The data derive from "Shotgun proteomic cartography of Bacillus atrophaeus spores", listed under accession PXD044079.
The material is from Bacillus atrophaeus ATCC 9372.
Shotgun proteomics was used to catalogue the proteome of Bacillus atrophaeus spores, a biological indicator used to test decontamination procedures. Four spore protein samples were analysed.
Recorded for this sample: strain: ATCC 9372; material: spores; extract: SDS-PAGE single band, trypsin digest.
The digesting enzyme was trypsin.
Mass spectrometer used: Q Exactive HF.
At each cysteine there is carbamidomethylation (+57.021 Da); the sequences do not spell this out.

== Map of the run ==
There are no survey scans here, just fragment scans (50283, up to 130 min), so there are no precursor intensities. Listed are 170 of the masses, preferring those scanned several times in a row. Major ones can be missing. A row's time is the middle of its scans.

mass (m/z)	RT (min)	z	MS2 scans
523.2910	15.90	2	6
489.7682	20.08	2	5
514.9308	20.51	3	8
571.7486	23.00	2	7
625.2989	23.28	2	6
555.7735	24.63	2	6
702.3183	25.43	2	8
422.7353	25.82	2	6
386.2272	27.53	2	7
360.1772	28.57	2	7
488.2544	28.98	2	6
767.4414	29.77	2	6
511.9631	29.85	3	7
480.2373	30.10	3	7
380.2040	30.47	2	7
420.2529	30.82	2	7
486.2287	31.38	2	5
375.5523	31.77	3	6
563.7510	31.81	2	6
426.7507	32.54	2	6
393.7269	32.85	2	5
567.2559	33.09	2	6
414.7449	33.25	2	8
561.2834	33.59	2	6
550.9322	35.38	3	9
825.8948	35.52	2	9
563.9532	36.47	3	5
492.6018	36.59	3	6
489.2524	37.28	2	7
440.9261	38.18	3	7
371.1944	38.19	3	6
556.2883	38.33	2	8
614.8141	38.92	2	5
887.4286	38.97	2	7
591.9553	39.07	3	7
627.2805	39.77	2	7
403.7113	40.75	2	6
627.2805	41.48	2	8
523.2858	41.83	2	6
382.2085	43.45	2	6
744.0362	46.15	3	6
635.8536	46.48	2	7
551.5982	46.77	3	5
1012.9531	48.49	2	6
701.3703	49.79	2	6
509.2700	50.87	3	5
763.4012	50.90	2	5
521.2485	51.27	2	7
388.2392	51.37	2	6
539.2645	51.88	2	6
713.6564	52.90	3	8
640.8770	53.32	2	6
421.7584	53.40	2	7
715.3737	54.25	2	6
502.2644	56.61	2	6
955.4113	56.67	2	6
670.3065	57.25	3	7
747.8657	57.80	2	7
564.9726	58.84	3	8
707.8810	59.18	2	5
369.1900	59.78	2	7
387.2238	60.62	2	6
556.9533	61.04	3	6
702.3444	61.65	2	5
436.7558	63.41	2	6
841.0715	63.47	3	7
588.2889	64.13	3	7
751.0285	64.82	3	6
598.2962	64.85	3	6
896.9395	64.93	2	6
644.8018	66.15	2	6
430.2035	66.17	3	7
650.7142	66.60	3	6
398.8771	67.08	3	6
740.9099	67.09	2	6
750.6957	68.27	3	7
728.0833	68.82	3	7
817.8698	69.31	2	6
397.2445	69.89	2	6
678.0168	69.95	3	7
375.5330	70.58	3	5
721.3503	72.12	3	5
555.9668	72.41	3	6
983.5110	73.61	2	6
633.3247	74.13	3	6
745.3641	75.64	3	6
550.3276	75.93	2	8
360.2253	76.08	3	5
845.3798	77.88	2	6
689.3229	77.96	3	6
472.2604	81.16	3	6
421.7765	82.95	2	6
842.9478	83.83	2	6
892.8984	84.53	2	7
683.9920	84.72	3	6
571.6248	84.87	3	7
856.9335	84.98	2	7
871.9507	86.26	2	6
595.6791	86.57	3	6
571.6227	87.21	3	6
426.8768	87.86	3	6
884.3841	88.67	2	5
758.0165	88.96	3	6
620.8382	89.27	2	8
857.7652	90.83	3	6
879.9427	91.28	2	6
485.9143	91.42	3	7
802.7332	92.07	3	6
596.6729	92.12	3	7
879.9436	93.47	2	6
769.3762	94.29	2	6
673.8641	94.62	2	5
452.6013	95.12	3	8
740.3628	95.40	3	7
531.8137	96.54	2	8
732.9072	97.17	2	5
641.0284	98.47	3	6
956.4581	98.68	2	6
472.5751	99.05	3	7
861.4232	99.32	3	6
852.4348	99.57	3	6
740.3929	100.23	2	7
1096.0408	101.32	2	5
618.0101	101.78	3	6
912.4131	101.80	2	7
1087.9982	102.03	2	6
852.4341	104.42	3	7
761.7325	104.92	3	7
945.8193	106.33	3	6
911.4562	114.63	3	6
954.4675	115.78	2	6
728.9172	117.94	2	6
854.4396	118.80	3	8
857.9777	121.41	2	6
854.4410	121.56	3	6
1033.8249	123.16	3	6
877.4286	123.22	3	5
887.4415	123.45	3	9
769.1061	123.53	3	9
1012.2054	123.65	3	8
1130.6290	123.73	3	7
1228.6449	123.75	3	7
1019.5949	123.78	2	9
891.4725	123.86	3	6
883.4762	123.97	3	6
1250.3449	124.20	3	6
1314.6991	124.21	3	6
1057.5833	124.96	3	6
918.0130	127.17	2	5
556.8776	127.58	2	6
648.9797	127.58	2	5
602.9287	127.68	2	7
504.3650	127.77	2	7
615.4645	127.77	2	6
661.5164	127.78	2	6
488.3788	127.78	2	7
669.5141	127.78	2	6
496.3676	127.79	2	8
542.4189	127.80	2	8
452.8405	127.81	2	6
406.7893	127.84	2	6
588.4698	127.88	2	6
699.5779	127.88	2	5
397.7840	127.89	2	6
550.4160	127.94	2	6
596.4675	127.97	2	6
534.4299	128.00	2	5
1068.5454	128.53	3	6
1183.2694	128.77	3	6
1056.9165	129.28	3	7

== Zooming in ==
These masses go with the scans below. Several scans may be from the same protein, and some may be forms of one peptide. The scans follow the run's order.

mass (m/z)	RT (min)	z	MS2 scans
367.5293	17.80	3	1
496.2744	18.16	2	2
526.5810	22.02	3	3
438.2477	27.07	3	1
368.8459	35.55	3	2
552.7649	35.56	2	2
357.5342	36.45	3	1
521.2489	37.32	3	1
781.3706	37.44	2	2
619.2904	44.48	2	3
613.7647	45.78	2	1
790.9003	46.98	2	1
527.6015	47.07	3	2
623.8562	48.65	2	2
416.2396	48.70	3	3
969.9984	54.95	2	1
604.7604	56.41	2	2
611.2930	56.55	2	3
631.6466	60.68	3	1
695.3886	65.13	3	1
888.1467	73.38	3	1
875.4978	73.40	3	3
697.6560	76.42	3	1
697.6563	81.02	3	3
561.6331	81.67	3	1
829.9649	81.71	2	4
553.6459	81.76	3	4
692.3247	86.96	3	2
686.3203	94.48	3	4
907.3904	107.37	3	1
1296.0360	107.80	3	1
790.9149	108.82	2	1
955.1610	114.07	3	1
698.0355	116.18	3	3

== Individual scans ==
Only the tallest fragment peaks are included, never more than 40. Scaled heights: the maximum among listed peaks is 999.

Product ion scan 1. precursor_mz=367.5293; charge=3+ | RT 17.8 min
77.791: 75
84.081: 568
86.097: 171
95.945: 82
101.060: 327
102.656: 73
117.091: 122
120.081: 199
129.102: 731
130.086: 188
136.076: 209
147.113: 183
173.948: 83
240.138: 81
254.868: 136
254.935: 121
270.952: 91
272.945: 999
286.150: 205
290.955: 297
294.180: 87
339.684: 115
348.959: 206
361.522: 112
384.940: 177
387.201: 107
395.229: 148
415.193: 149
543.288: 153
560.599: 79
Leading candidate: REEKYTFK
Match probability: 0.99
Protein: acetate--CoA ligase (BATR1942_12650, A0ABM5M020)
Fragment assignments:
84.081 imm(K-NH3)
120.081 imm(F)
129.102 y1-H2O
130.086 y1-NH3
136.076 imm(Y)
147.113 y1
286.150 b2
294.180 y2
361.522 precursor-H2O^3
387.201 a3
395.229 y3
415.193 b3
543.288 b4

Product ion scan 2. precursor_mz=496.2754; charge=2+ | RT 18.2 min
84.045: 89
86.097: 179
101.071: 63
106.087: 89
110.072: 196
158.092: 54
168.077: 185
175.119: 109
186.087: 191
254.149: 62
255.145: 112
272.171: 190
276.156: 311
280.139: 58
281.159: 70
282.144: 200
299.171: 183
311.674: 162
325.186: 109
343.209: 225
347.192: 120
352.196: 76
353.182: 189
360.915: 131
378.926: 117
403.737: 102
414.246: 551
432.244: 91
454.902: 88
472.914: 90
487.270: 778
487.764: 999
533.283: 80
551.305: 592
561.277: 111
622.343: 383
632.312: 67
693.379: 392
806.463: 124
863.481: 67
Leading candidate: QGLAAHAAPR
Match probability: 0.99
Protein: acetate--CoA ligase (BATR1942_12650, A0ABM5M020)
Fragment assignments:
84.045 imm(Q-NH3)
86.097 imm(L/I)
101.071 a1
110.072 imm(H)
158.092 a2
168.077 b2-H2O
175.119 y1
186.087 b2
255.145 y2-NH3
272.171 y2
276.156 y5^2
280.139 internal-AAH
281.159 b3-H2O
282.144 b3-NH3
299.171 b3
311.674 y6^2
343.209 y3
347.192 y7^2
352.196 b4-H2O
353.182 b4-NH3
403.737 y8^2
414.246 y4
432.244 y9^2
487.270 precursor-H2O^2
487.764 precursor-NH3^2
551.305 y5
561.277 b6-NH3
622.343 y6
632.312 b7-NH3
693.379 y7
806.463 y8
863.481 y9

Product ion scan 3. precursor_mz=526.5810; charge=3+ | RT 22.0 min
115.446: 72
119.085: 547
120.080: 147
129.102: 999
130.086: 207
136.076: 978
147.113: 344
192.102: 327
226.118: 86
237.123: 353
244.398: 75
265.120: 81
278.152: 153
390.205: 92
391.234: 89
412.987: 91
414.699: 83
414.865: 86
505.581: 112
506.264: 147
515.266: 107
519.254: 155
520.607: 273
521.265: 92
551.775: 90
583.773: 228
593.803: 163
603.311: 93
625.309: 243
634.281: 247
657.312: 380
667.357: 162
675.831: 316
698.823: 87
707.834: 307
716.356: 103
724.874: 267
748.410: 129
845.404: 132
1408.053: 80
Leading candidate: YTFKEM(+15.99)KDETNR
Match probability: 0.99
Protein: acetate--CoA ligase (BATR1942_12650, A0ABM5M020)
Fragment assignments:
120.080 imm(F)
136.076 imm(Y)
237.123 a2
265.120 b2
390.205 y3
506.264 internal-TFKE
519.254 y4
551.775 y9-CH4SO^2
583.773 y9^2
625.309 y10-CH4SO^2
634.281 y5
657.312 y10^2
698.823 y11-H2O^2
707.834 y11^2

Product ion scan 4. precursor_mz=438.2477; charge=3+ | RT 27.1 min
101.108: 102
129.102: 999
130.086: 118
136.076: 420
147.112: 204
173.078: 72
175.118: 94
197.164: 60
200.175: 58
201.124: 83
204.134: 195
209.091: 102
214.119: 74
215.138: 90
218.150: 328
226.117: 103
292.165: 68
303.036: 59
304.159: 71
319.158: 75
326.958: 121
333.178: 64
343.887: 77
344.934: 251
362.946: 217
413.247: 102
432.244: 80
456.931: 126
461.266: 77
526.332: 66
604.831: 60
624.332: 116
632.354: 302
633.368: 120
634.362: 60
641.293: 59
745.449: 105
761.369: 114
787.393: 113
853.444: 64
Leading candidate: NKVALYYKDAK
Match probability: 0.99
Protein: acetate--CoA ligase (BATR1942_12650, A0ABM5M020)
Fragment assignments:
101.108 imm(K)
129.102 y1-H2O
130.086 y1-NH3
136.076 imm(Y)
147.112 y1
201.124 y2-NH3
218.150 y2
226.117 b2-NH3
304.159 y5-NH3^2
333.178 y3
413.247 b4
432.244 precursor-H2O^3
461.266 y4
526.332 b5
624.332 y5
787.393 y6

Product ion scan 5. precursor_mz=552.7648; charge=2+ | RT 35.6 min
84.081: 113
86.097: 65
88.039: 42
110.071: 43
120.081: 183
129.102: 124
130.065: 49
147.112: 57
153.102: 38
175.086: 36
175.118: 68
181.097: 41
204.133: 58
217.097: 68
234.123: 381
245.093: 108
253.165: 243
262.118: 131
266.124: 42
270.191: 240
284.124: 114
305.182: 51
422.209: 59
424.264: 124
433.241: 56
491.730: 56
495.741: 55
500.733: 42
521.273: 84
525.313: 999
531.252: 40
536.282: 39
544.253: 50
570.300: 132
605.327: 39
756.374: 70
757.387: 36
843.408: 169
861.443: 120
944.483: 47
Leading candidate: NFSWHQTGK
Match probability: 0.99
Protein: acetate--CoA ligase (BATR1942_12650, A0ABM5M020)
Fragment assignments:
84.081 imm(K-NH3)
110.071 imm(H)
120.081 imm(F)
129.102 y1-H2O
147.112 y1
204.133 y2
234.123 a2
245.093 b2-NH3
262.118 b2
305.182 y3
422.209 y7^2
433.241 y4
495.741 y8^2
544.253 precursor-NH3^2
570.300 y5
756.374 y6
843.408 y7

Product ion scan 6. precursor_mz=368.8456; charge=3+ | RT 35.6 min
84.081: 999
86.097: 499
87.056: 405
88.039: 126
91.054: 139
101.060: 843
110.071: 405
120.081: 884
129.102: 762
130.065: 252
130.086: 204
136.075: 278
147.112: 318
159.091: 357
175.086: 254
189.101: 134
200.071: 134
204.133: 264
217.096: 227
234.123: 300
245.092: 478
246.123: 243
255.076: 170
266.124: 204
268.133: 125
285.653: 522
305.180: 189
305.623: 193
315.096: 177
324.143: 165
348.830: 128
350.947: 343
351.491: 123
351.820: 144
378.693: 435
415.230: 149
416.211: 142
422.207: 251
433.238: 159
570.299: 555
The same neutral mass as scan 5, at another charge and at about the same time. Recurring here: that scan's y1, y2, y3, y4, y5 and y7^2.
Leading candidate: NFSWHQTGK
Match probability: 0.99
Protein: acetate--CoA ligase (BATR1942_12650, A0ABM5M020)
Fragment assignments:
84.081 imm(K-NH3)
87.056 a1
110.071 imm(H)
120.081 imm(F)
129.102 y1-H2O
130.086 y1-NH3
147.112 y1
159.091 imm(W)
204.133 y2
234.123 a2
245.092 b2-NH3
266.124 internal-HQ
285.653 y5^2
305.180 y3
324.143 internal-WH
378.693 y6^2
415.230 y4-H2O
416.211 y4-NH3
422.207 y7^2
433.238 y4
570.299 y5

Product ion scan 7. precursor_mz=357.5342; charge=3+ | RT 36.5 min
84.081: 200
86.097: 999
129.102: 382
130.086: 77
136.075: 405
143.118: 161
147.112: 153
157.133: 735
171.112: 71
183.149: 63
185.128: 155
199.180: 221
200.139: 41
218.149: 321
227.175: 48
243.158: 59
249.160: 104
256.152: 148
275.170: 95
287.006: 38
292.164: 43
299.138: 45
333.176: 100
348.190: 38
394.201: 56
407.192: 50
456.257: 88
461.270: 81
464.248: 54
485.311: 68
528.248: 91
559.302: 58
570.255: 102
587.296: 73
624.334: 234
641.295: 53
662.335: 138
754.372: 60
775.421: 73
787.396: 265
Against scan 4, the neutral mass is about 242.14 Da lighter. The peaks in common include that scan's y1, y2, y3, y4, y5 and y6. Shifted by that mass: scan 4's b4 to 171.112 (b2 here).
Leading candidate: VALYYKDAK
Match probability: 0.99
Protein: acetate--CoA ligase (BATR1942_12650, A0ABM5M020)
Fragment assignments:
84.081 imm(K-NH3)
86.097 imm(L/I)
129.102 y1-H2O
130.086 y1-NH3
136.075 imm(Y)
143.118 a2
147.112 y1
157.133 internal-AL-CO
171.112 b2
185.128 internal-AL
200.139 y2-H2O
218.149 y2
292.164 internal-YK
333.176 y3
348.190 internal-ALY
394.201 y6^2
407.192 internal-YKD
461.270 y4
570.255 internal-YYKD
624.334 y5
787.396 y6

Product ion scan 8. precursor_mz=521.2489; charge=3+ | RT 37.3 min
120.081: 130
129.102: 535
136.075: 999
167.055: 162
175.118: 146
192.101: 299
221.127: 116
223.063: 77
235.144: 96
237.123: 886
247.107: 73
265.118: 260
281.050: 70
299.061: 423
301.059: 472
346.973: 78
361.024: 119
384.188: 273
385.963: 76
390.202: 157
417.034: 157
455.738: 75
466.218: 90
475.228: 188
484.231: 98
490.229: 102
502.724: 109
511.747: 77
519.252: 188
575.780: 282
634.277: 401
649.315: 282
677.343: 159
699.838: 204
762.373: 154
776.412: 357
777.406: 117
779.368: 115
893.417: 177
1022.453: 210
Compared with scan 3, the neutral mass is about 16.00 Da lighter. Shared peaks include that scan's b2, y4 and y5. Moved by the same mass, divided by the ion's charge: scan 3's y9^2 to 575.780, y10^2 to 649.315, y11^2 to 699.838.
Leading candidate: YTFKEMKDETNR
Match probability: 0.99
Protein: acetate--CoA ligase (BATR1942_12650, A0ABM5M020)
Fragment assignments:
120.081 imm(F)
136.075 imm(Y)
175.118 y1
237.123 a2
247.107 b2-H2O
265.118 b2
384.188 a3
502.724 y8-H2O^2
519.252 y4
575.780 y9^2
634.277 y5
649.315 y10^2
699.838 y11^2
762.373 y6
893.417 y7
1022.453 y8

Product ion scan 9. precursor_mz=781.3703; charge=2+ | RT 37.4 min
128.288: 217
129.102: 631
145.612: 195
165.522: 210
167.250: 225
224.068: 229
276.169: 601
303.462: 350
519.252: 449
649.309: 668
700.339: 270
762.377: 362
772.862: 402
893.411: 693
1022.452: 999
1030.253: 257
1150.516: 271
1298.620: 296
The same neutral mass as scan 8, in a different charge state and at about the same time. Recurring here: that scan's y4, y6, y7, y8 and y10^2.
Leading candidate: YTFKEMKDETNR
Match probability: 0.90
Protein: acetate--CoA ligase (BATR1942_12650, A0ABM5M020)
Fragment assignments:
276.169 internal-FK
519.252 y4
649.309 y10^2
762.377 y6
772.862 precursor-NH3^2
893.411 y7
1022.452 y8

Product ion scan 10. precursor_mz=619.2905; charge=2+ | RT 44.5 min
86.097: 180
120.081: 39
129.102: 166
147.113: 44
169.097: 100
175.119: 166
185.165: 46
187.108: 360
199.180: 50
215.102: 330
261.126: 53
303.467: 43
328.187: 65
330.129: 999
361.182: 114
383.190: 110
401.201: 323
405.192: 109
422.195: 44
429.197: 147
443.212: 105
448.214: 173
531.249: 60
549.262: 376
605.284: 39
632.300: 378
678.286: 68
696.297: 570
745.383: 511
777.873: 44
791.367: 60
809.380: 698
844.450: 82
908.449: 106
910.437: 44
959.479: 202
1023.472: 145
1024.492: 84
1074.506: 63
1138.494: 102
Leading candidate: VDDVIM(+15.99)TSGER
Match probability: 0.99
Protein: acetate--CoA ligase (BATR1942_12650, A0ABM5M020)
Fragment assignments:
86.097 imm(L/I)
175.119 y1
187.108 a2
215.102 b2
261.126 internal-IM(+15.99)
328.187 internal-DVI
330.129 b3
361.182 y3
401.201 a4
405.192 y7^2
429.197 b4
443.212 internal-DDVI
448.214 y4
531.249 y5-H2O
549.262 y5
632.300 y6-CH4SO
678.286 y6-H2O
696.297 y6
745.383 y7-CH4SO
791.367 y7-H2O
809.380 y7
844.450 y8-CH4SO
908.449 y8
959.479 y9-CH4SO
1023.472 y9
1074.506 y10-CH4SO
1138.494 y10

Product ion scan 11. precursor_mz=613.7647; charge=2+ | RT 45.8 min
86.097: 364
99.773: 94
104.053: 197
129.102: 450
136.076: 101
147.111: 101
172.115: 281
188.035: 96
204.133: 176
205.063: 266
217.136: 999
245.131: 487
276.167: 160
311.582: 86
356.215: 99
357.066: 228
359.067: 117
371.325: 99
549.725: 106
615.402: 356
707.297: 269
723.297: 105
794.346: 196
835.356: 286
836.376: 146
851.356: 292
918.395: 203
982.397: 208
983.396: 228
Leading candidate: MLMGAGDEM(+15.99)AGK
Match probability: 0.95
Alternatives: MLM(+15.99)GAGDEMAGK 0.05
These differ only in where the modification sits.
Protein: acetate--CoA ligase (BATR1942_12650, A0ABM5M020)
Fragment assignments for the leading candidate:
86.097 imm(L/I)
104.053 imm(M)
129.102 y1-H2O
147.111 y1
204.133 y2
217.136 a2
245.131 b2
723.297 y7
851.356 y9
918.395 y10-CH4SO
982.397 y10
983.396 y10 isotope

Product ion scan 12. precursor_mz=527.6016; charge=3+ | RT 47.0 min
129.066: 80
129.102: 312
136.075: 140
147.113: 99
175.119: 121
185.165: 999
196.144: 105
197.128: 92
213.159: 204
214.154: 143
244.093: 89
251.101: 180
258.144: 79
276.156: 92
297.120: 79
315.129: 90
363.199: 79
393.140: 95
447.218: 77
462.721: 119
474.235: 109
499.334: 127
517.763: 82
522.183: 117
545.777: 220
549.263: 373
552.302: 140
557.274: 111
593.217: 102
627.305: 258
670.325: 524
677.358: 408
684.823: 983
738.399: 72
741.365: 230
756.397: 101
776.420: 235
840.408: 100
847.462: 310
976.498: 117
Leading candidate: VIDYNEAVKGESTR
Match probability: 0.99
Protein: acetate--CoA ligase (BATR1942_12650, A0ABM5M020)
Fragment assignments:
136.075 imm(Y)
175.119 y1
185.165 a2
213.159 b2
244.093 internal-NE
297.120 internal-NEA-H2O
315.129 internal-NEA
363.199 y3
393.140 internal-DYN
474.235 y4-H2O
522.183 internal-DYNE
545.777 y10^2
549.263 y5
627.305 y11^2
677.358 y6
684.823 y12^2
741.365 y13^2
776.420 y7
847.462 y8
976.498 y9

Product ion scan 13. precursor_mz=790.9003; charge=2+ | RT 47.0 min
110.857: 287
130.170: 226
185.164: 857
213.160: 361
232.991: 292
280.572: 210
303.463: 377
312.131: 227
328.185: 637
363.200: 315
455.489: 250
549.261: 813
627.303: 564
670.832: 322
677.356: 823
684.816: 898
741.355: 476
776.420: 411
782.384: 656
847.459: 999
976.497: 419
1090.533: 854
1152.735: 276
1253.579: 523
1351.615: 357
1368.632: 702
Same neutral mass as scan 12, at another charge and at about the same time. Recurring here: that scan's y5, y6, y7, y8, y9, y11^2, y12^2 and y13^2.
Leading candidate: VIDYNEAVKGESTR
Match probability: 0.99
Protein: acetate--CoA ligase (BATR1942_12650, A0ABM5M020)
Fragment assignments:
185.164 a2
213.160 b2
328.185 b3
363.200 y3
549.261 y5
627.303 y11^2
677.356 y6
684.816 y12^2
741.355 y13^2
776.420 y7
782.384 precursor-NH3^2
847.459 y8
976.497 y9
1090.533 y10
1351.615 y12-NH3
1368.632 y12

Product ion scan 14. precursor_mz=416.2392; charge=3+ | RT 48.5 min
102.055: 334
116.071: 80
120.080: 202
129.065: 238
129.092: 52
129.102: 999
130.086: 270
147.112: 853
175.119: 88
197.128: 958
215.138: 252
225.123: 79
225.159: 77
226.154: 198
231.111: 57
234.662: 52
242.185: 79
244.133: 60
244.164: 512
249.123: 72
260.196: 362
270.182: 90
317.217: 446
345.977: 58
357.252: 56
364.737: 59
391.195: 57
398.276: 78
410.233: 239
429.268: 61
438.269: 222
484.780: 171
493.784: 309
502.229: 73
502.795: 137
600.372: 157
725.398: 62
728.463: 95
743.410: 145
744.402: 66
Leading candidate: EIEFKDKLPK
Match probability: 0.99
Protein: acetate--CoA ligase (BATR1942_12650, A0ABM5M020)
Fragment assignments:
102.055 a1
120.080 imm(F)
129.102 y1-H2O
130.086 y1-NH3
147.112 y1
215.138 a2
225.123 b2-H2O
226.154 y2-H2O
234.662 y4-NH3^2
242.185 internal-KL
244.164 y2
357.252 y3
364.737 y6^2
391.195 internal-FKD
410.233 precursor-H2O^3
429.268 y7-H2O^2
438.269 y7^2
493.784 y8-H2O^2
502.795 y8^2
600.372 y5
728.463 y6

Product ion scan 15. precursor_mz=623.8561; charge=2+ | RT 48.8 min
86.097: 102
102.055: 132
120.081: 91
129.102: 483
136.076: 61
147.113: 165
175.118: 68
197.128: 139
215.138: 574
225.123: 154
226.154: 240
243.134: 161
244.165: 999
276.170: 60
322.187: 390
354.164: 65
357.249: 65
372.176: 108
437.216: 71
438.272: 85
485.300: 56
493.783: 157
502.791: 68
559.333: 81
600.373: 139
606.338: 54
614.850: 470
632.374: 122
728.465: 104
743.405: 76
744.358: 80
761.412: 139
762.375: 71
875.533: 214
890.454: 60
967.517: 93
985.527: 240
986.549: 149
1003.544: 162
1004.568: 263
Same neutral mass as scan 14, in a different charge state and at about the same time. The peaks in common include that scan's y1, y2, y3, y5, y6, y7^2 and y8^2.
Leading candidate: EIEFKDKLPK
Match probability: 0.99
Protein: acetate--CoA ligase (BATR1942_12650, A0ABM5M020)
Fragment assignments:
86.097 imm(L/I)
102.055 a1
120.081 imm(F)
129.102 y1-H2O
147.113 y1
215.138 a2
225.123 b2-H2O
226.154 y2-H2O
243.134 b2
244.165 y2
276.170 internal-FK
354.164 b3-H2O
357.249 y3
372.176 b3
437.216 b7-NH3^2
438.272 y7^2
493.783 y8-H2O^2
502.791 y8^2
559.333 y9^2
600.373 y5
614.850 precursor-H2O^2
728.465 y6
744.358 b6-H2O
875.533 y7
890.454 b7
985.527 b8-H2O
1003.544 b8
1004.568 y8

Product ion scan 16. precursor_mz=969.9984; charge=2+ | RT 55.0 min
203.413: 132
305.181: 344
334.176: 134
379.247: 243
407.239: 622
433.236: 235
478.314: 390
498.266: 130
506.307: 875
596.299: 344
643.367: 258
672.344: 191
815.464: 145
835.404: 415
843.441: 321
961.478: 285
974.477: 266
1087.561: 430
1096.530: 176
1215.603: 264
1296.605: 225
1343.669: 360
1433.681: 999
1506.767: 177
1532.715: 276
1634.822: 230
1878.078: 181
Leading candidate: GVLHVHEAMIQQYQTGK
Match probability: 0.99
Protein: acetate--CoA ligase (BATR1942_12650, A0ABM5M020)
Fragment assignments:
305.181 y3
407.239 b4
433.236 y4
506.307 b5
596.299 y5
643.367 b6
672.344 b12^2
835.404 y14^2
843.441 b8
961.478 precursor-NH3^2
974.477 b9
1087.561 b10
1096.530 y9
1215.603 b11
1296.605 y11
1343.669 b12
1433.681 y12
1506.767 b13
1532.715 y13
1634.822 b14

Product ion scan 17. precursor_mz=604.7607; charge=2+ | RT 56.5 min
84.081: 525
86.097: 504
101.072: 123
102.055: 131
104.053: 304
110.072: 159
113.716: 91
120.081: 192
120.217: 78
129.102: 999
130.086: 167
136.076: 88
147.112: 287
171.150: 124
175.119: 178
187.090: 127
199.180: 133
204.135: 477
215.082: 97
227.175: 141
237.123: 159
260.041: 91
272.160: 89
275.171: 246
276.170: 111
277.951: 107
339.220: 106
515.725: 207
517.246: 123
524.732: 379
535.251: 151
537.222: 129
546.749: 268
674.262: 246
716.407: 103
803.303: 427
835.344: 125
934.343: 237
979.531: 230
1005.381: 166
Leading candidate: none found

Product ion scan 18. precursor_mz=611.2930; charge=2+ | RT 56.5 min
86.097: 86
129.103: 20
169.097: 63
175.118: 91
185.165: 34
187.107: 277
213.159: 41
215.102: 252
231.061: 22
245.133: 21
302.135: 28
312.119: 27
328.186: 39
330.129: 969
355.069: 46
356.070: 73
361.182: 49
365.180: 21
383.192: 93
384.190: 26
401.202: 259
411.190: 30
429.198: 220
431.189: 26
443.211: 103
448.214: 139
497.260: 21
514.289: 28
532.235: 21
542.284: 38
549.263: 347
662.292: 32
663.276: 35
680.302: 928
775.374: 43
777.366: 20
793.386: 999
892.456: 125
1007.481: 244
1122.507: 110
Against scan 10, this peptide measures about 15.99 Da lighter. Shared peaks include that scan's b2, b3, b4, y1, y3, y4 and y5. Moved by the same mass: scan 10's y6 to 680.302, y7 to 793.386, y8 to 892.456, y9 to 1007.481, y10 to 1122.507.
Leading candidate: VDDVIMTSGER
Match probability: 0.99
Protein: acetate--CoA ligase (BATR1942_12650, A0ABM5M020)
Fragment assignments:
86.097 imm(L/I)
175.118 y1
185.165 internal-VI-CO
187.107 a2
213.159 internal-VI
215.102 b2
231.061 internal-DD
245.133 internal-IM
302.135 a3
312.119 b3-H2O
328.186 internal-DVI
330.129 b3
361.182 y3
401.202 a4
411.190 b4-H2O
429.198 b4
431.189 y4-NH3
443.211 internal-DDVI
448.214 y4
514.289 a5
532.235 y5-NH3
542.284 b5
549.263 y5
662.292 y6-H2O
663.276 y6-NH3
680.302 y6
775.374 y7-H2O
793.386 y7
892.456 y8
1007.481 y9
1122.507 y10

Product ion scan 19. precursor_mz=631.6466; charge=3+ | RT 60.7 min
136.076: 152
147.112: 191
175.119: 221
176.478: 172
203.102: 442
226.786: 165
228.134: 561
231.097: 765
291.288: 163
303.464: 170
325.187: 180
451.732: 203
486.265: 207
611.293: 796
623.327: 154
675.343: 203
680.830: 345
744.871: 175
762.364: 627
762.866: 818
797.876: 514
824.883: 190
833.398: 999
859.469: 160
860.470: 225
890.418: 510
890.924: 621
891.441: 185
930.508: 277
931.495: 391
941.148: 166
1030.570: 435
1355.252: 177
Leading candidate: LNAAYETIDRHAESFR
Match probability: 0.90
Protein: acetate--CoA ligase (BATR1942_12650, A0ABM5M020)
Fragment assignments:
136.076 imm(Y)
175.119 y1
228.134 b2
451.732 y7^2
486.265 internal-TIDR
680.830 y11^2
762.364 y12^2
762.866 y12^2 isotope
797.876 y13^2
824.883 y14-NH3^2
833.398 y14^2
890.418 y15^2
890.924 y15^2 isotope

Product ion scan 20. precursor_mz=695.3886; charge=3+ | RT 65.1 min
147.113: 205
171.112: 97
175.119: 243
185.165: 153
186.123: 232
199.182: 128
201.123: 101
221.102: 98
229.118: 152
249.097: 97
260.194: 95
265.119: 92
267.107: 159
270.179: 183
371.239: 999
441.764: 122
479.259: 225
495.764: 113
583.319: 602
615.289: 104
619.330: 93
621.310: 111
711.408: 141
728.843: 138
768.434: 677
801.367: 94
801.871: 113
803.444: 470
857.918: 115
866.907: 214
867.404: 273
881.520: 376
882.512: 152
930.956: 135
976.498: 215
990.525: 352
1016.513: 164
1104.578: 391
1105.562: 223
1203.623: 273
Leading candidate: LVEHPSIAEAGVIGKPDPVR
Match probability: 0.90
Protein: acetate--CoA ligase (BATR1942_12650, A0ABM5M020)
Fragment assignments:
171.112 internal-IG
175.119 y1
185.165 a2
186.123 y3^2
201.123 internal-SI
229.118 internal-VE
249.097 internal-EH-H2O
267.107 internal-EH
270.179 internal-GVI
371.239 y3
479.259 b4
583.319 y5
711.408 y6
768.434 y7
803.444 y16^2
881.520 y8
976.498 b9
1104.578 b11
1203.623 b12

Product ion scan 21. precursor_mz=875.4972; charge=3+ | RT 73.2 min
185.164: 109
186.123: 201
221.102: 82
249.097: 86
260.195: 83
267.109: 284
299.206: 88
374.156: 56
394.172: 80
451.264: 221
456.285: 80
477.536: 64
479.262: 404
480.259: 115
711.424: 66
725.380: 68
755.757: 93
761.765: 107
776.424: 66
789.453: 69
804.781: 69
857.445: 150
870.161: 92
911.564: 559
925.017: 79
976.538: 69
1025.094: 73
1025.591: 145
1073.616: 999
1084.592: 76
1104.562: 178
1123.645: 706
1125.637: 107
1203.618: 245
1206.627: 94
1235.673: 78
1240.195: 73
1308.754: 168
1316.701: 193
Compared with scan 20, this peptide measures about 540.33 Da heavier. Recurring here: scan 20's b4, b11 and b12. Shifted by that mass, divided by the ion's charge: scan 20's y3 to 911.564 (y8 here), y3^2 to 456.285 (y8^2 here), y5 to 1123.645 (y10 here), y7 to 1308.754 (y12 here), y16^2 to 1073.616 (y21^2 here).
Leading candidate: LVEHPSIAEAGVIGKPDPVRGEIIK
Match probability: 0.90
Protein: acetate--CoA ligase (BATR1942_12650, A0ABM5M020)
Fragment assignments:
185.164 a2
186.123 internal-GK
249.097 internal-EH-H2O
260.195 y2
267.109 internal-EH
299.206 internal-IGK
451.264 a4
456.285 y8^2
479.262 b4
711.424 y13^2
761.765 y22^3
776.424 b7
789.453 y15^2
804.781 y23^3
857.445 b17^2
911.564 y8
925.017 y18^2
1025.094 y20^2
1025.591 y20^2 isotope
1073.616 y21^2
1104.562 b11
1123.645 y10
1203.618 b12
1308.754 y12
1316.701 b13

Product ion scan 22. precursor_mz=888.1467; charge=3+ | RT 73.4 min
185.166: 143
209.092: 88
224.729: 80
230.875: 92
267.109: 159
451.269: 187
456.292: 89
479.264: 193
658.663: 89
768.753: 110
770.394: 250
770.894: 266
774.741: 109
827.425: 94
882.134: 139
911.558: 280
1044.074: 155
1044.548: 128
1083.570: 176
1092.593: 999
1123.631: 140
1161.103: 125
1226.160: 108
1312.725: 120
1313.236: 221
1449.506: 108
Leading candidate: LVEHPSIAEAGVIGKPDPVRGEIIK with a calcium ion in place of two protons (+37.947 Da); the site is not settled
Match probability: 0.40
Alternatives: other 0.60
Protein: acetate--CoA ligase (BATR1942_12650, A0ABM5M020), if the peptide is right
Fragment assignments:
185.166 a2
267.109 internal-EH
451.269 a4
456.292 y8^2
479.264 b4
770.394 b15^2
770.894 b15^2 isotope
882.134 precursor-H2O^3
911.558 y8
1044.074 y20^2
1083.570 y21-H2O^2
1092.593 y21^2
1123.631 y10
1161.103 y22^2

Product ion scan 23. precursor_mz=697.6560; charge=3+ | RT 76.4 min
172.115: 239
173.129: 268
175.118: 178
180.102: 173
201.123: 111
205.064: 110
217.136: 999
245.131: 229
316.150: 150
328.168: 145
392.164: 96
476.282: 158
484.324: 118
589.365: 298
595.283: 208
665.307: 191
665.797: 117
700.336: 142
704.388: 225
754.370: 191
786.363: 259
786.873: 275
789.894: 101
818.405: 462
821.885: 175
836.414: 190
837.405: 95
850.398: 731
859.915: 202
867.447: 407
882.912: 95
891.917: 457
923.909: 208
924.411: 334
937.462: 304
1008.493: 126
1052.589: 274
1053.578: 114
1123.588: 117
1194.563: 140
Leading candidate: MLM(+15.99)GAGDEM(+15.99)AGKYDLTSLR
Match probability: 0.99
Protein: acetate--CoA ligase (BATR1942_12650, A0ABM5M020)
Fragment assignments:
175.118 y1
205.064 internal-M(+15.99)G
217.136 a2
245.131 b2
328.168 b3-CH4SO
392.164 b3
476.282 y4
589.365 y5
700.336 y12^2
704.388 y6
754.370 y14-CH4SO^2
786.363 y14^2
821.885 y15^2
850.398 y16^2
867.447 y7
891.917 y17-CH4SO^2
923.909 y17^2
924.411 y17^2 isotope
1052.589 y9
1123.588 y10
Looks chimeric with: SIDAATGMATELSK (2+), giving b2 201.123, b3 316.150, y8 836.414, y9 937.462, y10 1008.493, y12 1194.563

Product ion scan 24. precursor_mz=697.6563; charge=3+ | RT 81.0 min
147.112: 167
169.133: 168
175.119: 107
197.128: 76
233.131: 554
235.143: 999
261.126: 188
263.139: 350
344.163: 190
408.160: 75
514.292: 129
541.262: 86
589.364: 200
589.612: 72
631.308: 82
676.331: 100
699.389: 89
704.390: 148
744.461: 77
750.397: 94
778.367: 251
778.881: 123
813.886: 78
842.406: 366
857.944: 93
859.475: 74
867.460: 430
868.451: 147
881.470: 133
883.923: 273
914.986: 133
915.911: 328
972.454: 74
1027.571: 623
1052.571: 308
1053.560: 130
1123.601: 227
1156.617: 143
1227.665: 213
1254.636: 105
The same precursor as scan 23, but 5 min later. A modification may sit on another residue here, which would move the fragments between the two sites. The peaks in common include scan 23's y1, y5, y6, y7, y9 and y10.
Leading candidate: M(+15.99)LM(+15.99)GAGDEMAGKYDLTSLR
Match probability: 0.99
Protein: acetate--CoA ligase (BATR1942_12650, A0ABM5M020)
Fragment assignments:
175.119 y1
197.128 b2-CH4SO
233.131 a2
261.126 b2
344.163 b3-CH4SO
408.160 b3
589.364 y5
704.390 y6
778.367 y14^2
813.886 y15^2
842.406 y16^2
867.460 y7
883.923 y17-CH4SO^2
915.911 y17^2
972.454 y18^2
1052.571 y9
1123.601 y10
1254.636 y11

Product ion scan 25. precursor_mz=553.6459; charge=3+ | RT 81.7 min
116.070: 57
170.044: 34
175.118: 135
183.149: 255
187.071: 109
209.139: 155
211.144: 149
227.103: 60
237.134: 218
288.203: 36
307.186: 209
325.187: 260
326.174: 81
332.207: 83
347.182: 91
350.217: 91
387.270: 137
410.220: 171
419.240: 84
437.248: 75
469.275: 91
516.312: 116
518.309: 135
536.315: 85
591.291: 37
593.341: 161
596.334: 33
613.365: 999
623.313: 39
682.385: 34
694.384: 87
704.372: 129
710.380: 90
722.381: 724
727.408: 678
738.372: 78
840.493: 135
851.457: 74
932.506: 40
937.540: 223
Leading candidate: HVLSVGEPLNPEVIR
Match probability: 0.99
Protein: acetate--CoA ligase (BATR1942_12650, A0ABM5M020)
Fragment assignments:
175.118 y1
183.149 internal-PL-CO
187.071 internal-GE
209.139 a2
211.144 internal-PL
227.103 internal-EP
237.134 b2
288.203 y2
307.186 y5^2
325.187 internal-PLN
332.207 b3-H2O
350.217 b3
387.270 y3
410.220 b8^2
419.240 b4-H2O
437.248 b4
469.275 y8^2
516.312 y4
518.309 b5-H2O
536.315 b5
593.341 b6
596.334 y5-NH3
613.365 y5
694.384 a7
704.372 b7-H2O
710.380 y6-NH3
722.381 b7
727.408 y6
840.493 y7
937.540 y8

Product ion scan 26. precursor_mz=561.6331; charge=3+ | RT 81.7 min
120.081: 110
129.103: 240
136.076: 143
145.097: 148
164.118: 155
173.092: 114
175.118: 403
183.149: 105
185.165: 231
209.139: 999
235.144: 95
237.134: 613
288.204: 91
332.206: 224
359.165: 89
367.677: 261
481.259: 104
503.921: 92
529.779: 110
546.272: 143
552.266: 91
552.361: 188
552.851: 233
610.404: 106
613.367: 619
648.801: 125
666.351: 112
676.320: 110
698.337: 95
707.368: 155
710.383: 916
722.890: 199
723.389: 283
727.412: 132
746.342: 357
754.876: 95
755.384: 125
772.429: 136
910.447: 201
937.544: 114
Relative to scan 25, this peptide measures about 23.96 Da heavier. Recurring here: scan 25's b2, y1, y2, y5, y6 and y8. Shifted by that mass: that scan's b7 to 746.342.
Leading candidate: HVLSVGEPLNPEVIR, carrying an aluminium ion in place of three protons (+23.958 Da) at an undetermined site
Match probability: 0.90
Protein: acetate--CoA ligase (BATR1942_12650, A0ABM5M020)
Fragment assignments:
175.118 y1
209.139 a2
237.134 b2
288.204 y2
332.206 b3-H2O
613.367 y5
648.801 b12^2
698.337 b13^2
710.383 y6-NH3
727.412 y6
746.342 b7
754.876 b14^2
755.384 b14^2 isotope
937.544 y8

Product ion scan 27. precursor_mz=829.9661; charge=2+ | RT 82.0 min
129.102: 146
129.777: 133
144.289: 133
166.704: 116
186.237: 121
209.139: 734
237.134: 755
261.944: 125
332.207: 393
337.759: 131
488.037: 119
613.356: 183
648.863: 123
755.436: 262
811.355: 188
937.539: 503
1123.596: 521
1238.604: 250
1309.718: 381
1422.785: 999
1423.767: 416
The same neutral mass as scan 25, at another charge and at about the same time. Recurring here: that scan's b2, y5 and y8.
Leading candidate: HVLSVGEPLNPEVIR
Match probability: 0.90
Protein: acetate--CoA ligase (BATR1942_12650, A0ABM5M020)
Fragment assignments:
209.139 a2
237.134 b2
332.207 b3-H2O
613.356 y5
937.539 y8
1123.596 y10
1309.718 y12
1422.785 y13

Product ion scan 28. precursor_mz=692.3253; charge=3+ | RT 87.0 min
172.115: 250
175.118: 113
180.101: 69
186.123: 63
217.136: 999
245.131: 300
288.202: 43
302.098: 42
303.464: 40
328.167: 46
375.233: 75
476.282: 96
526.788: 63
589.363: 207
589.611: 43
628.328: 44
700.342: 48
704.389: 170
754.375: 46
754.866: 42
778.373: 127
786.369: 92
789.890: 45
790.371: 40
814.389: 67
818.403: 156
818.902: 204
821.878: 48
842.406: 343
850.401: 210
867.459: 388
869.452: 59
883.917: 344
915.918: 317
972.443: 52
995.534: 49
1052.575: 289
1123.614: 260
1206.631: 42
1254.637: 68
Compared with scan 23, this peptide measures about 15.99 Da lighter. The peaks in common include that scan's y5, y6, y7, y9, y12^2, y14^2, y15^2 and y16^2. Moved by the same mass, divided by the ion's charge: that scan's y17^2 to 915.918.
Leading candidate: MLMGAGDEM(+15.99)AGKYDLTSLR
Match probability: 0.85
Alternatives: MLM(+15.99)GAGDEMAGKYDLTSLR 0.15
These differ only in where the modification sits.
Protein: acetate--CoA ligase (BATR1942_12650, A0ABM5M020)
Fragment assignments for the leading candidate:
175.118 y1
186.123 internal-GK
217.136 a2
245.131 b2
288.202 y2
302.098 internal-GDE
375.233 y3
476.282 y4
526.788 y9^2
589.363 y5
700.342 y12^2
704.389 y6
786.369 y14^2
789.890 y15-CH4SO^2
818.403 y16-CH4SO^2
818.902 y16-CH4SO^2 isotope
821.878 y15^2
850.401 y16^2
867.459 y7
883.917 y17-CH4SO^2
915.918 y17^2
1052.575 y9
1123.614 y10

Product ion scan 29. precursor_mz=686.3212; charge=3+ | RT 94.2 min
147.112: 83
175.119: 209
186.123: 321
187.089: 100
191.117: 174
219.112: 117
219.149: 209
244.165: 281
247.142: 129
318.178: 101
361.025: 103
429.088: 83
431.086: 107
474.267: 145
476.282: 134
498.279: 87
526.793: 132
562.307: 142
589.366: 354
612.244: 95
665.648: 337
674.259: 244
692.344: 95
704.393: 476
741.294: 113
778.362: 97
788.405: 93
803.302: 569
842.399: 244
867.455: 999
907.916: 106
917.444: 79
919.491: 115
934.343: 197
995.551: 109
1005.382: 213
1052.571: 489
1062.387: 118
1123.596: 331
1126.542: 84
Leading candidate: not identified

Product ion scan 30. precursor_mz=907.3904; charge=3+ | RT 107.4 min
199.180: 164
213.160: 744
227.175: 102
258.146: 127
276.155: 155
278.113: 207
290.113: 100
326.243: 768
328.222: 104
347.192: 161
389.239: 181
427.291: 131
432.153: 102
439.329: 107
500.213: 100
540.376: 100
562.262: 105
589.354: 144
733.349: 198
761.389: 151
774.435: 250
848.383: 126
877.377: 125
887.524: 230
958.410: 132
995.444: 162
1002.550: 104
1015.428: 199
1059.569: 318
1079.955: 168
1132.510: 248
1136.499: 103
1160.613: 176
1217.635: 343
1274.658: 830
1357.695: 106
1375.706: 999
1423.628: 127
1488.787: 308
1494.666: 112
Leading candidate: GNYNLENYEEAYQHFDWAEAEK
Match probability: 0.99
Protein: acetate--CoA ligase (BATR1942_12650, A0ABM5M020)
Fragment assignments:
258.146 y2-H2O
276.155 y2
347.192 y3
432.153 b4-NH3
562.262 b5
733.349 y6
848.383 y7
958.410 y15^2
995.444 y8
1015.428 y16^2
1079.955 y17^2
1132.510 y9
1136.499 y18^2
1423.628 y11
1494.666 y12
Looks chimeric with: LVIITGGTGDLGQSIIEK (2+), giving b2 213.160, b3 326.243, y3 389.239, b4 439.329, b5 540.376, y5 589.354, y7 774.435, y8 887.524, y9 1002.550, y10 1059.569, y11 1160.613, y12 1217.635, y13 1274.658, y14 1375.706, y15 1488.787

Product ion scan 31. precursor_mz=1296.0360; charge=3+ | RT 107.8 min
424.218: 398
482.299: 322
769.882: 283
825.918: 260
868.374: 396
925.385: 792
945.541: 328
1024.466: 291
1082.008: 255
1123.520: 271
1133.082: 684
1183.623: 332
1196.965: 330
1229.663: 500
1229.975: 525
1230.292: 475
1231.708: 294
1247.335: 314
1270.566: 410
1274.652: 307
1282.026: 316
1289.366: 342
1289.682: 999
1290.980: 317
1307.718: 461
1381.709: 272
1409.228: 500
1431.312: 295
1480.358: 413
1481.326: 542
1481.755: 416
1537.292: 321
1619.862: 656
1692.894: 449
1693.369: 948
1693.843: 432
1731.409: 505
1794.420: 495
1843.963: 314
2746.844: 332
Leading candidate: VVVTTPELLDRIPADRLPHLQHIFVVGGEEEYGGK selected as M+2
Match probability: 0.85
Alternatives: other 0.15
Protein: acetate--CoA ligase (BATR1942_12650, A0ABM5M020)
Fragment assignments:
424.218 y4
482.299 b5-H2O
868.374 y8
925.385 y9
1024.466 y10
1123.520 y11
1133.082 y20^2
1274.652 y23^2
1289.366 precursor-H2O^3
1289.682 precursor-NH3^3
1409.228 y25^2
1480.358 b26^2
1692.894 y30^2

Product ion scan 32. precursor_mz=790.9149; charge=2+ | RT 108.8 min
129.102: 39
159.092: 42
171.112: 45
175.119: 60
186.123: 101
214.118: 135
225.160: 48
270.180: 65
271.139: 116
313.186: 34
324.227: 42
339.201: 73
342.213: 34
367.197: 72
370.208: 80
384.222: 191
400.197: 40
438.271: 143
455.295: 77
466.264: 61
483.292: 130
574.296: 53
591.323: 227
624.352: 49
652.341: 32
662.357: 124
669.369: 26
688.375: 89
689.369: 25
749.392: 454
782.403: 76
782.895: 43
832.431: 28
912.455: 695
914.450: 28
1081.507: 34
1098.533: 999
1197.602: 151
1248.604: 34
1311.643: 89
Leading candidate: LGVNVWYSAPTAFR
Match probability: 0.99
Protein: acetate--CoA ligase (BATR1942_12650, A0ABM5M020)
Fragment assignments:
159.092 imm(W)
171.112 b2
175.119 y1
186.123 internal-VN-CO
214.118 internal-VN
270.180 b3
271.139 internal-GVN
313.186 internal-VNV
367.197 b4-NH3
370.208 internal-GVNV
384.222 b4
400.197 internal-NVW
455.295 a5
466.264 b5-NH3
483.292 b5
574.296 y5-NH3
591.323 y5
652.341 b6-NH3
662.357 y6
669.369 b6
749.392 y7
782.403 precursor-NH3^2
832.431 b7
912.455 y8
1081.507 y9-NH3
1098.533 y9
1197.602 y10
1311.643 y11

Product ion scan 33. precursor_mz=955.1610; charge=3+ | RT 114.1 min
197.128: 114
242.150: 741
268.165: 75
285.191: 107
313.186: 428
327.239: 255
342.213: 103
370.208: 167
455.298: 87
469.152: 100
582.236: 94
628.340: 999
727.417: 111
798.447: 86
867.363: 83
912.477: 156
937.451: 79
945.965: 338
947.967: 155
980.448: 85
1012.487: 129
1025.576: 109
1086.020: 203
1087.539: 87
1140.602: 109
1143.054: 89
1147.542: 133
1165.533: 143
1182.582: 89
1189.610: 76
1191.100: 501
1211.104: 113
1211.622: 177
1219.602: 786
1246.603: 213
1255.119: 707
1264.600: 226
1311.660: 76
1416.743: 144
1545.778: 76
Leading candidate: IGAIAGPLFEAFMEGAVKDRLENSEAK
Match probability: 0.90
Protein: acetate--CoA ligase (BATR1942_12650, A0ABM5M020)
Fragment assignments:
242.150 b3
268.165 internal-GPL
313.186 internal-GAIA
947.967 y17^2
1012.487 y18^2
1086.020 y19^2
1182.582 y21-NH3^2
1189.610 y10
1191.100 y21^2
1219.602 y22^2
1246.603 y23-NH3^2
1255.119 y23^2
1311.660 y24^2
1416.743 y13
1545.778 y14

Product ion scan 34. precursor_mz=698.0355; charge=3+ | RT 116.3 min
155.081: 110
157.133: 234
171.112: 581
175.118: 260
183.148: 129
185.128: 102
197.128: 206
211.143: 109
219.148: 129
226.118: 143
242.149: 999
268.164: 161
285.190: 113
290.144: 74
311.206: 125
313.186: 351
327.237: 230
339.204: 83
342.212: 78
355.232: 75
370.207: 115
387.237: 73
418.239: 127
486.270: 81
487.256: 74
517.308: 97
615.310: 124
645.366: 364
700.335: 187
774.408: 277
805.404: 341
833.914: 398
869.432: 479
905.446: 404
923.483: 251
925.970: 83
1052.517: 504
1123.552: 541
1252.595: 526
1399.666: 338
Relative to scan 33, this peptide measures about 771.38 Da lighter. Recurring here: that scan's b3. Moved by the same mass, divided by the ion's charge: that scan's y10 to 418.239 (y3 here), y13 to 645.366 (y6 here), y14 to 774.408 (y7 here), y19^2 to 700.335 (y12^2 here), y21^2 to 805.404 (y14^2 here).
Leading candidate: IGAIAGPLFEAFMEGAVKDR
Match probability: 0.99
Protein: acetate--CoA ligase (BATR1942_12650, A0ABM5M020)
Fragment assignments:
155.081 internal-GP
157.133 internal-AI-CO
171.112 b2
175.118 y1
183.148 internal-PL-CO
185.128 internal-AI
211.143 internal-PL
226.118 internal-AGP
242.149 b3
268.164 internal-GPL
290.144 y2
313.186 internal-GAIA
327.237 a4
339.204 internal-IAGP
355.232 b4
418.239 y3
487.256 internal-PLFE
517.308 y4
645.366 y6
700.335 y12^2
774.408 y7
805.404 y14^2
833.914 y15^2
869.432 y16^2
905.446 y8
925.970 y17^2
1052.517 y9
1123.552 y10
1252.595 y11
1399.666 y12

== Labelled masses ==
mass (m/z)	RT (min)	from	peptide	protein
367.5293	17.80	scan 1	REEKYTFK	acetate--CoA ligase (A0ABM5M020)
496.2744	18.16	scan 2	QGLAAHAAPR	acetate--CoA ligase (A0ABM5M020)
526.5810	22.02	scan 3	YTFKEM(+15.99)KDETNR	acetate--CoA ligase (A0ABM5M020)
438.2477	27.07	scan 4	NKVALYYKDAK	acetate--CoA ligase (A0ABM5M020)
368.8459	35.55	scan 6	NFSWHQTGK	acetate--CoA ligase (A0ABM5M020)
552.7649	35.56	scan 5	NFSWHQTGK	acetate--CoA ligase (A0ABM5M020)
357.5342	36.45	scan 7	VALYYKDAK	acetate--CoA ligase (A0ABM5M020)
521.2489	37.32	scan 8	YTFKEMKDETNR	acetate--CoA ligase (A0ABM5M020)
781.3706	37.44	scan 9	YTFKEMKDETNR	acetate--CoA ligase (A0ABM5M020)
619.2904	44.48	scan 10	VDDVIM(+15.99)TSGER	acetate--CoA ligase (A0ABM5M020)
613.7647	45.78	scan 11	MLMGAGDEM(+15.99)AGK (site uncertain)	acetate--CoA ligase (A0ABM5M020)
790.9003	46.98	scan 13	VIDYNEAVKGESTR	acetate--CoA ligase (A0ABM5M020)
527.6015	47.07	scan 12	VIDYNEAVKGESTR	acetate--CoA ligase (A0ABM5M020)
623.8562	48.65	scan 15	EIEFKDKLPK	acetate--CoA ligase (A0ABM5M020)
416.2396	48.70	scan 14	EIEFKDKLPK	acetate--CoA ligase (A0ABM5M020)
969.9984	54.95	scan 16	GVLHVHEAMIQQYQTGK	acetate--CoA ligase (A0ABM5M020)
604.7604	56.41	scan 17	no label	-
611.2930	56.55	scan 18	VDDVIMTSGER	acetate--CoA ligase (A0ABM5M020)
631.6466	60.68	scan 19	LNAAYETIDRHAESFR	acetate--CoA ligase (A0ABM5M020)
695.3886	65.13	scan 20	LVEHPSIAEAGVIGKPDPVR	acetate--CoA ligase (A0ABM5M020)
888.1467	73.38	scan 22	LVEHPSIAEAGVIGKPDPVRGEIIK with a calcium ion in place of two protons (+37.947 Da); the site is not settled (only a guess)	acetate--CoA ligase (A0ABM5M020), if the peptide is right
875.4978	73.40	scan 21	LVEHPSIAEAGVIGKPDPVRGEIIK	acetate--CoA ligase (A0ABM5M020)
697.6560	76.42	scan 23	MLM(+15.99)GAGDEM(+15.99)AGKYDLTSLR	acetate--CoA ligase (A0ABM5M020)
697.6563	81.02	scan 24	M(+15.99)LM(+15.99)GAGDEMAGKYDLTSLR	acetate--CoA ligase (A0ABM5M020)
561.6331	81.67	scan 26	HVLSVGEPLNPEVIR and an aluminium ion in place of three protons (+23.958 Da), position not fixed by the fragments	acetate--CoA ligase (A0ABM5M020)
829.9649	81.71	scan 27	HVLSVGEPLNPEVIR	acetate--CoA ligase (A0ABM5M020)
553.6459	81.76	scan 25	HVLSVGEPLNPEVIR	acetate--CoA ligase (A0ABM5M020)
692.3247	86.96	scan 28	MLMGAGDEM(+15.99)AGKYDLTSLR (site uncertain)	acetate--CoA ligase (A0ABM5M020)
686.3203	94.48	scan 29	no label	-
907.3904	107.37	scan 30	GNYNLENYEEAYQHFDWAEAEK	acetate--CoA ligase (A0ABM5M020)
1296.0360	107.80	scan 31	VVVTTPELLDRIPADRLPHLQHIFVVGGEEEYGGK selected as M+2	acetate--CoA ligase (A0ABM5M020)
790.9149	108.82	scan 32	LGVNVWYSAPTAFR	acetate--CoA ligase (A0ABM5M020)
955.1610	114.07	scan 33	IGAIAGPLFEAFMEGAVKDRLENSEAK	acetate--CoA ligase (A0ABM5M020)
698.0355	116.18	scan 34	IGAIAGPLFEAFMEGAVKDR	acetate--CoA ligase (A0ABM5M020)

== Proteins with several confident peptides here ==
- Scans 1, 2, 3, 4, 5, 6, 7, 8, 9, 10, 11, 12, 13, 14, 15, 16, 18, 19, 20, 21, 23, 24, 25, 26, 27, 28, 30, 31, 32, 33 and 34: 21 peptides of acetate--CoA ligase (BATR1942_12650, A0ABM5M020). These scans cover residues 11-57, 59-85, 122-197, 223-239, 295-342, 456-466, 476-500 and 525-544 of its 572 residues. Scan 22 may belong here too.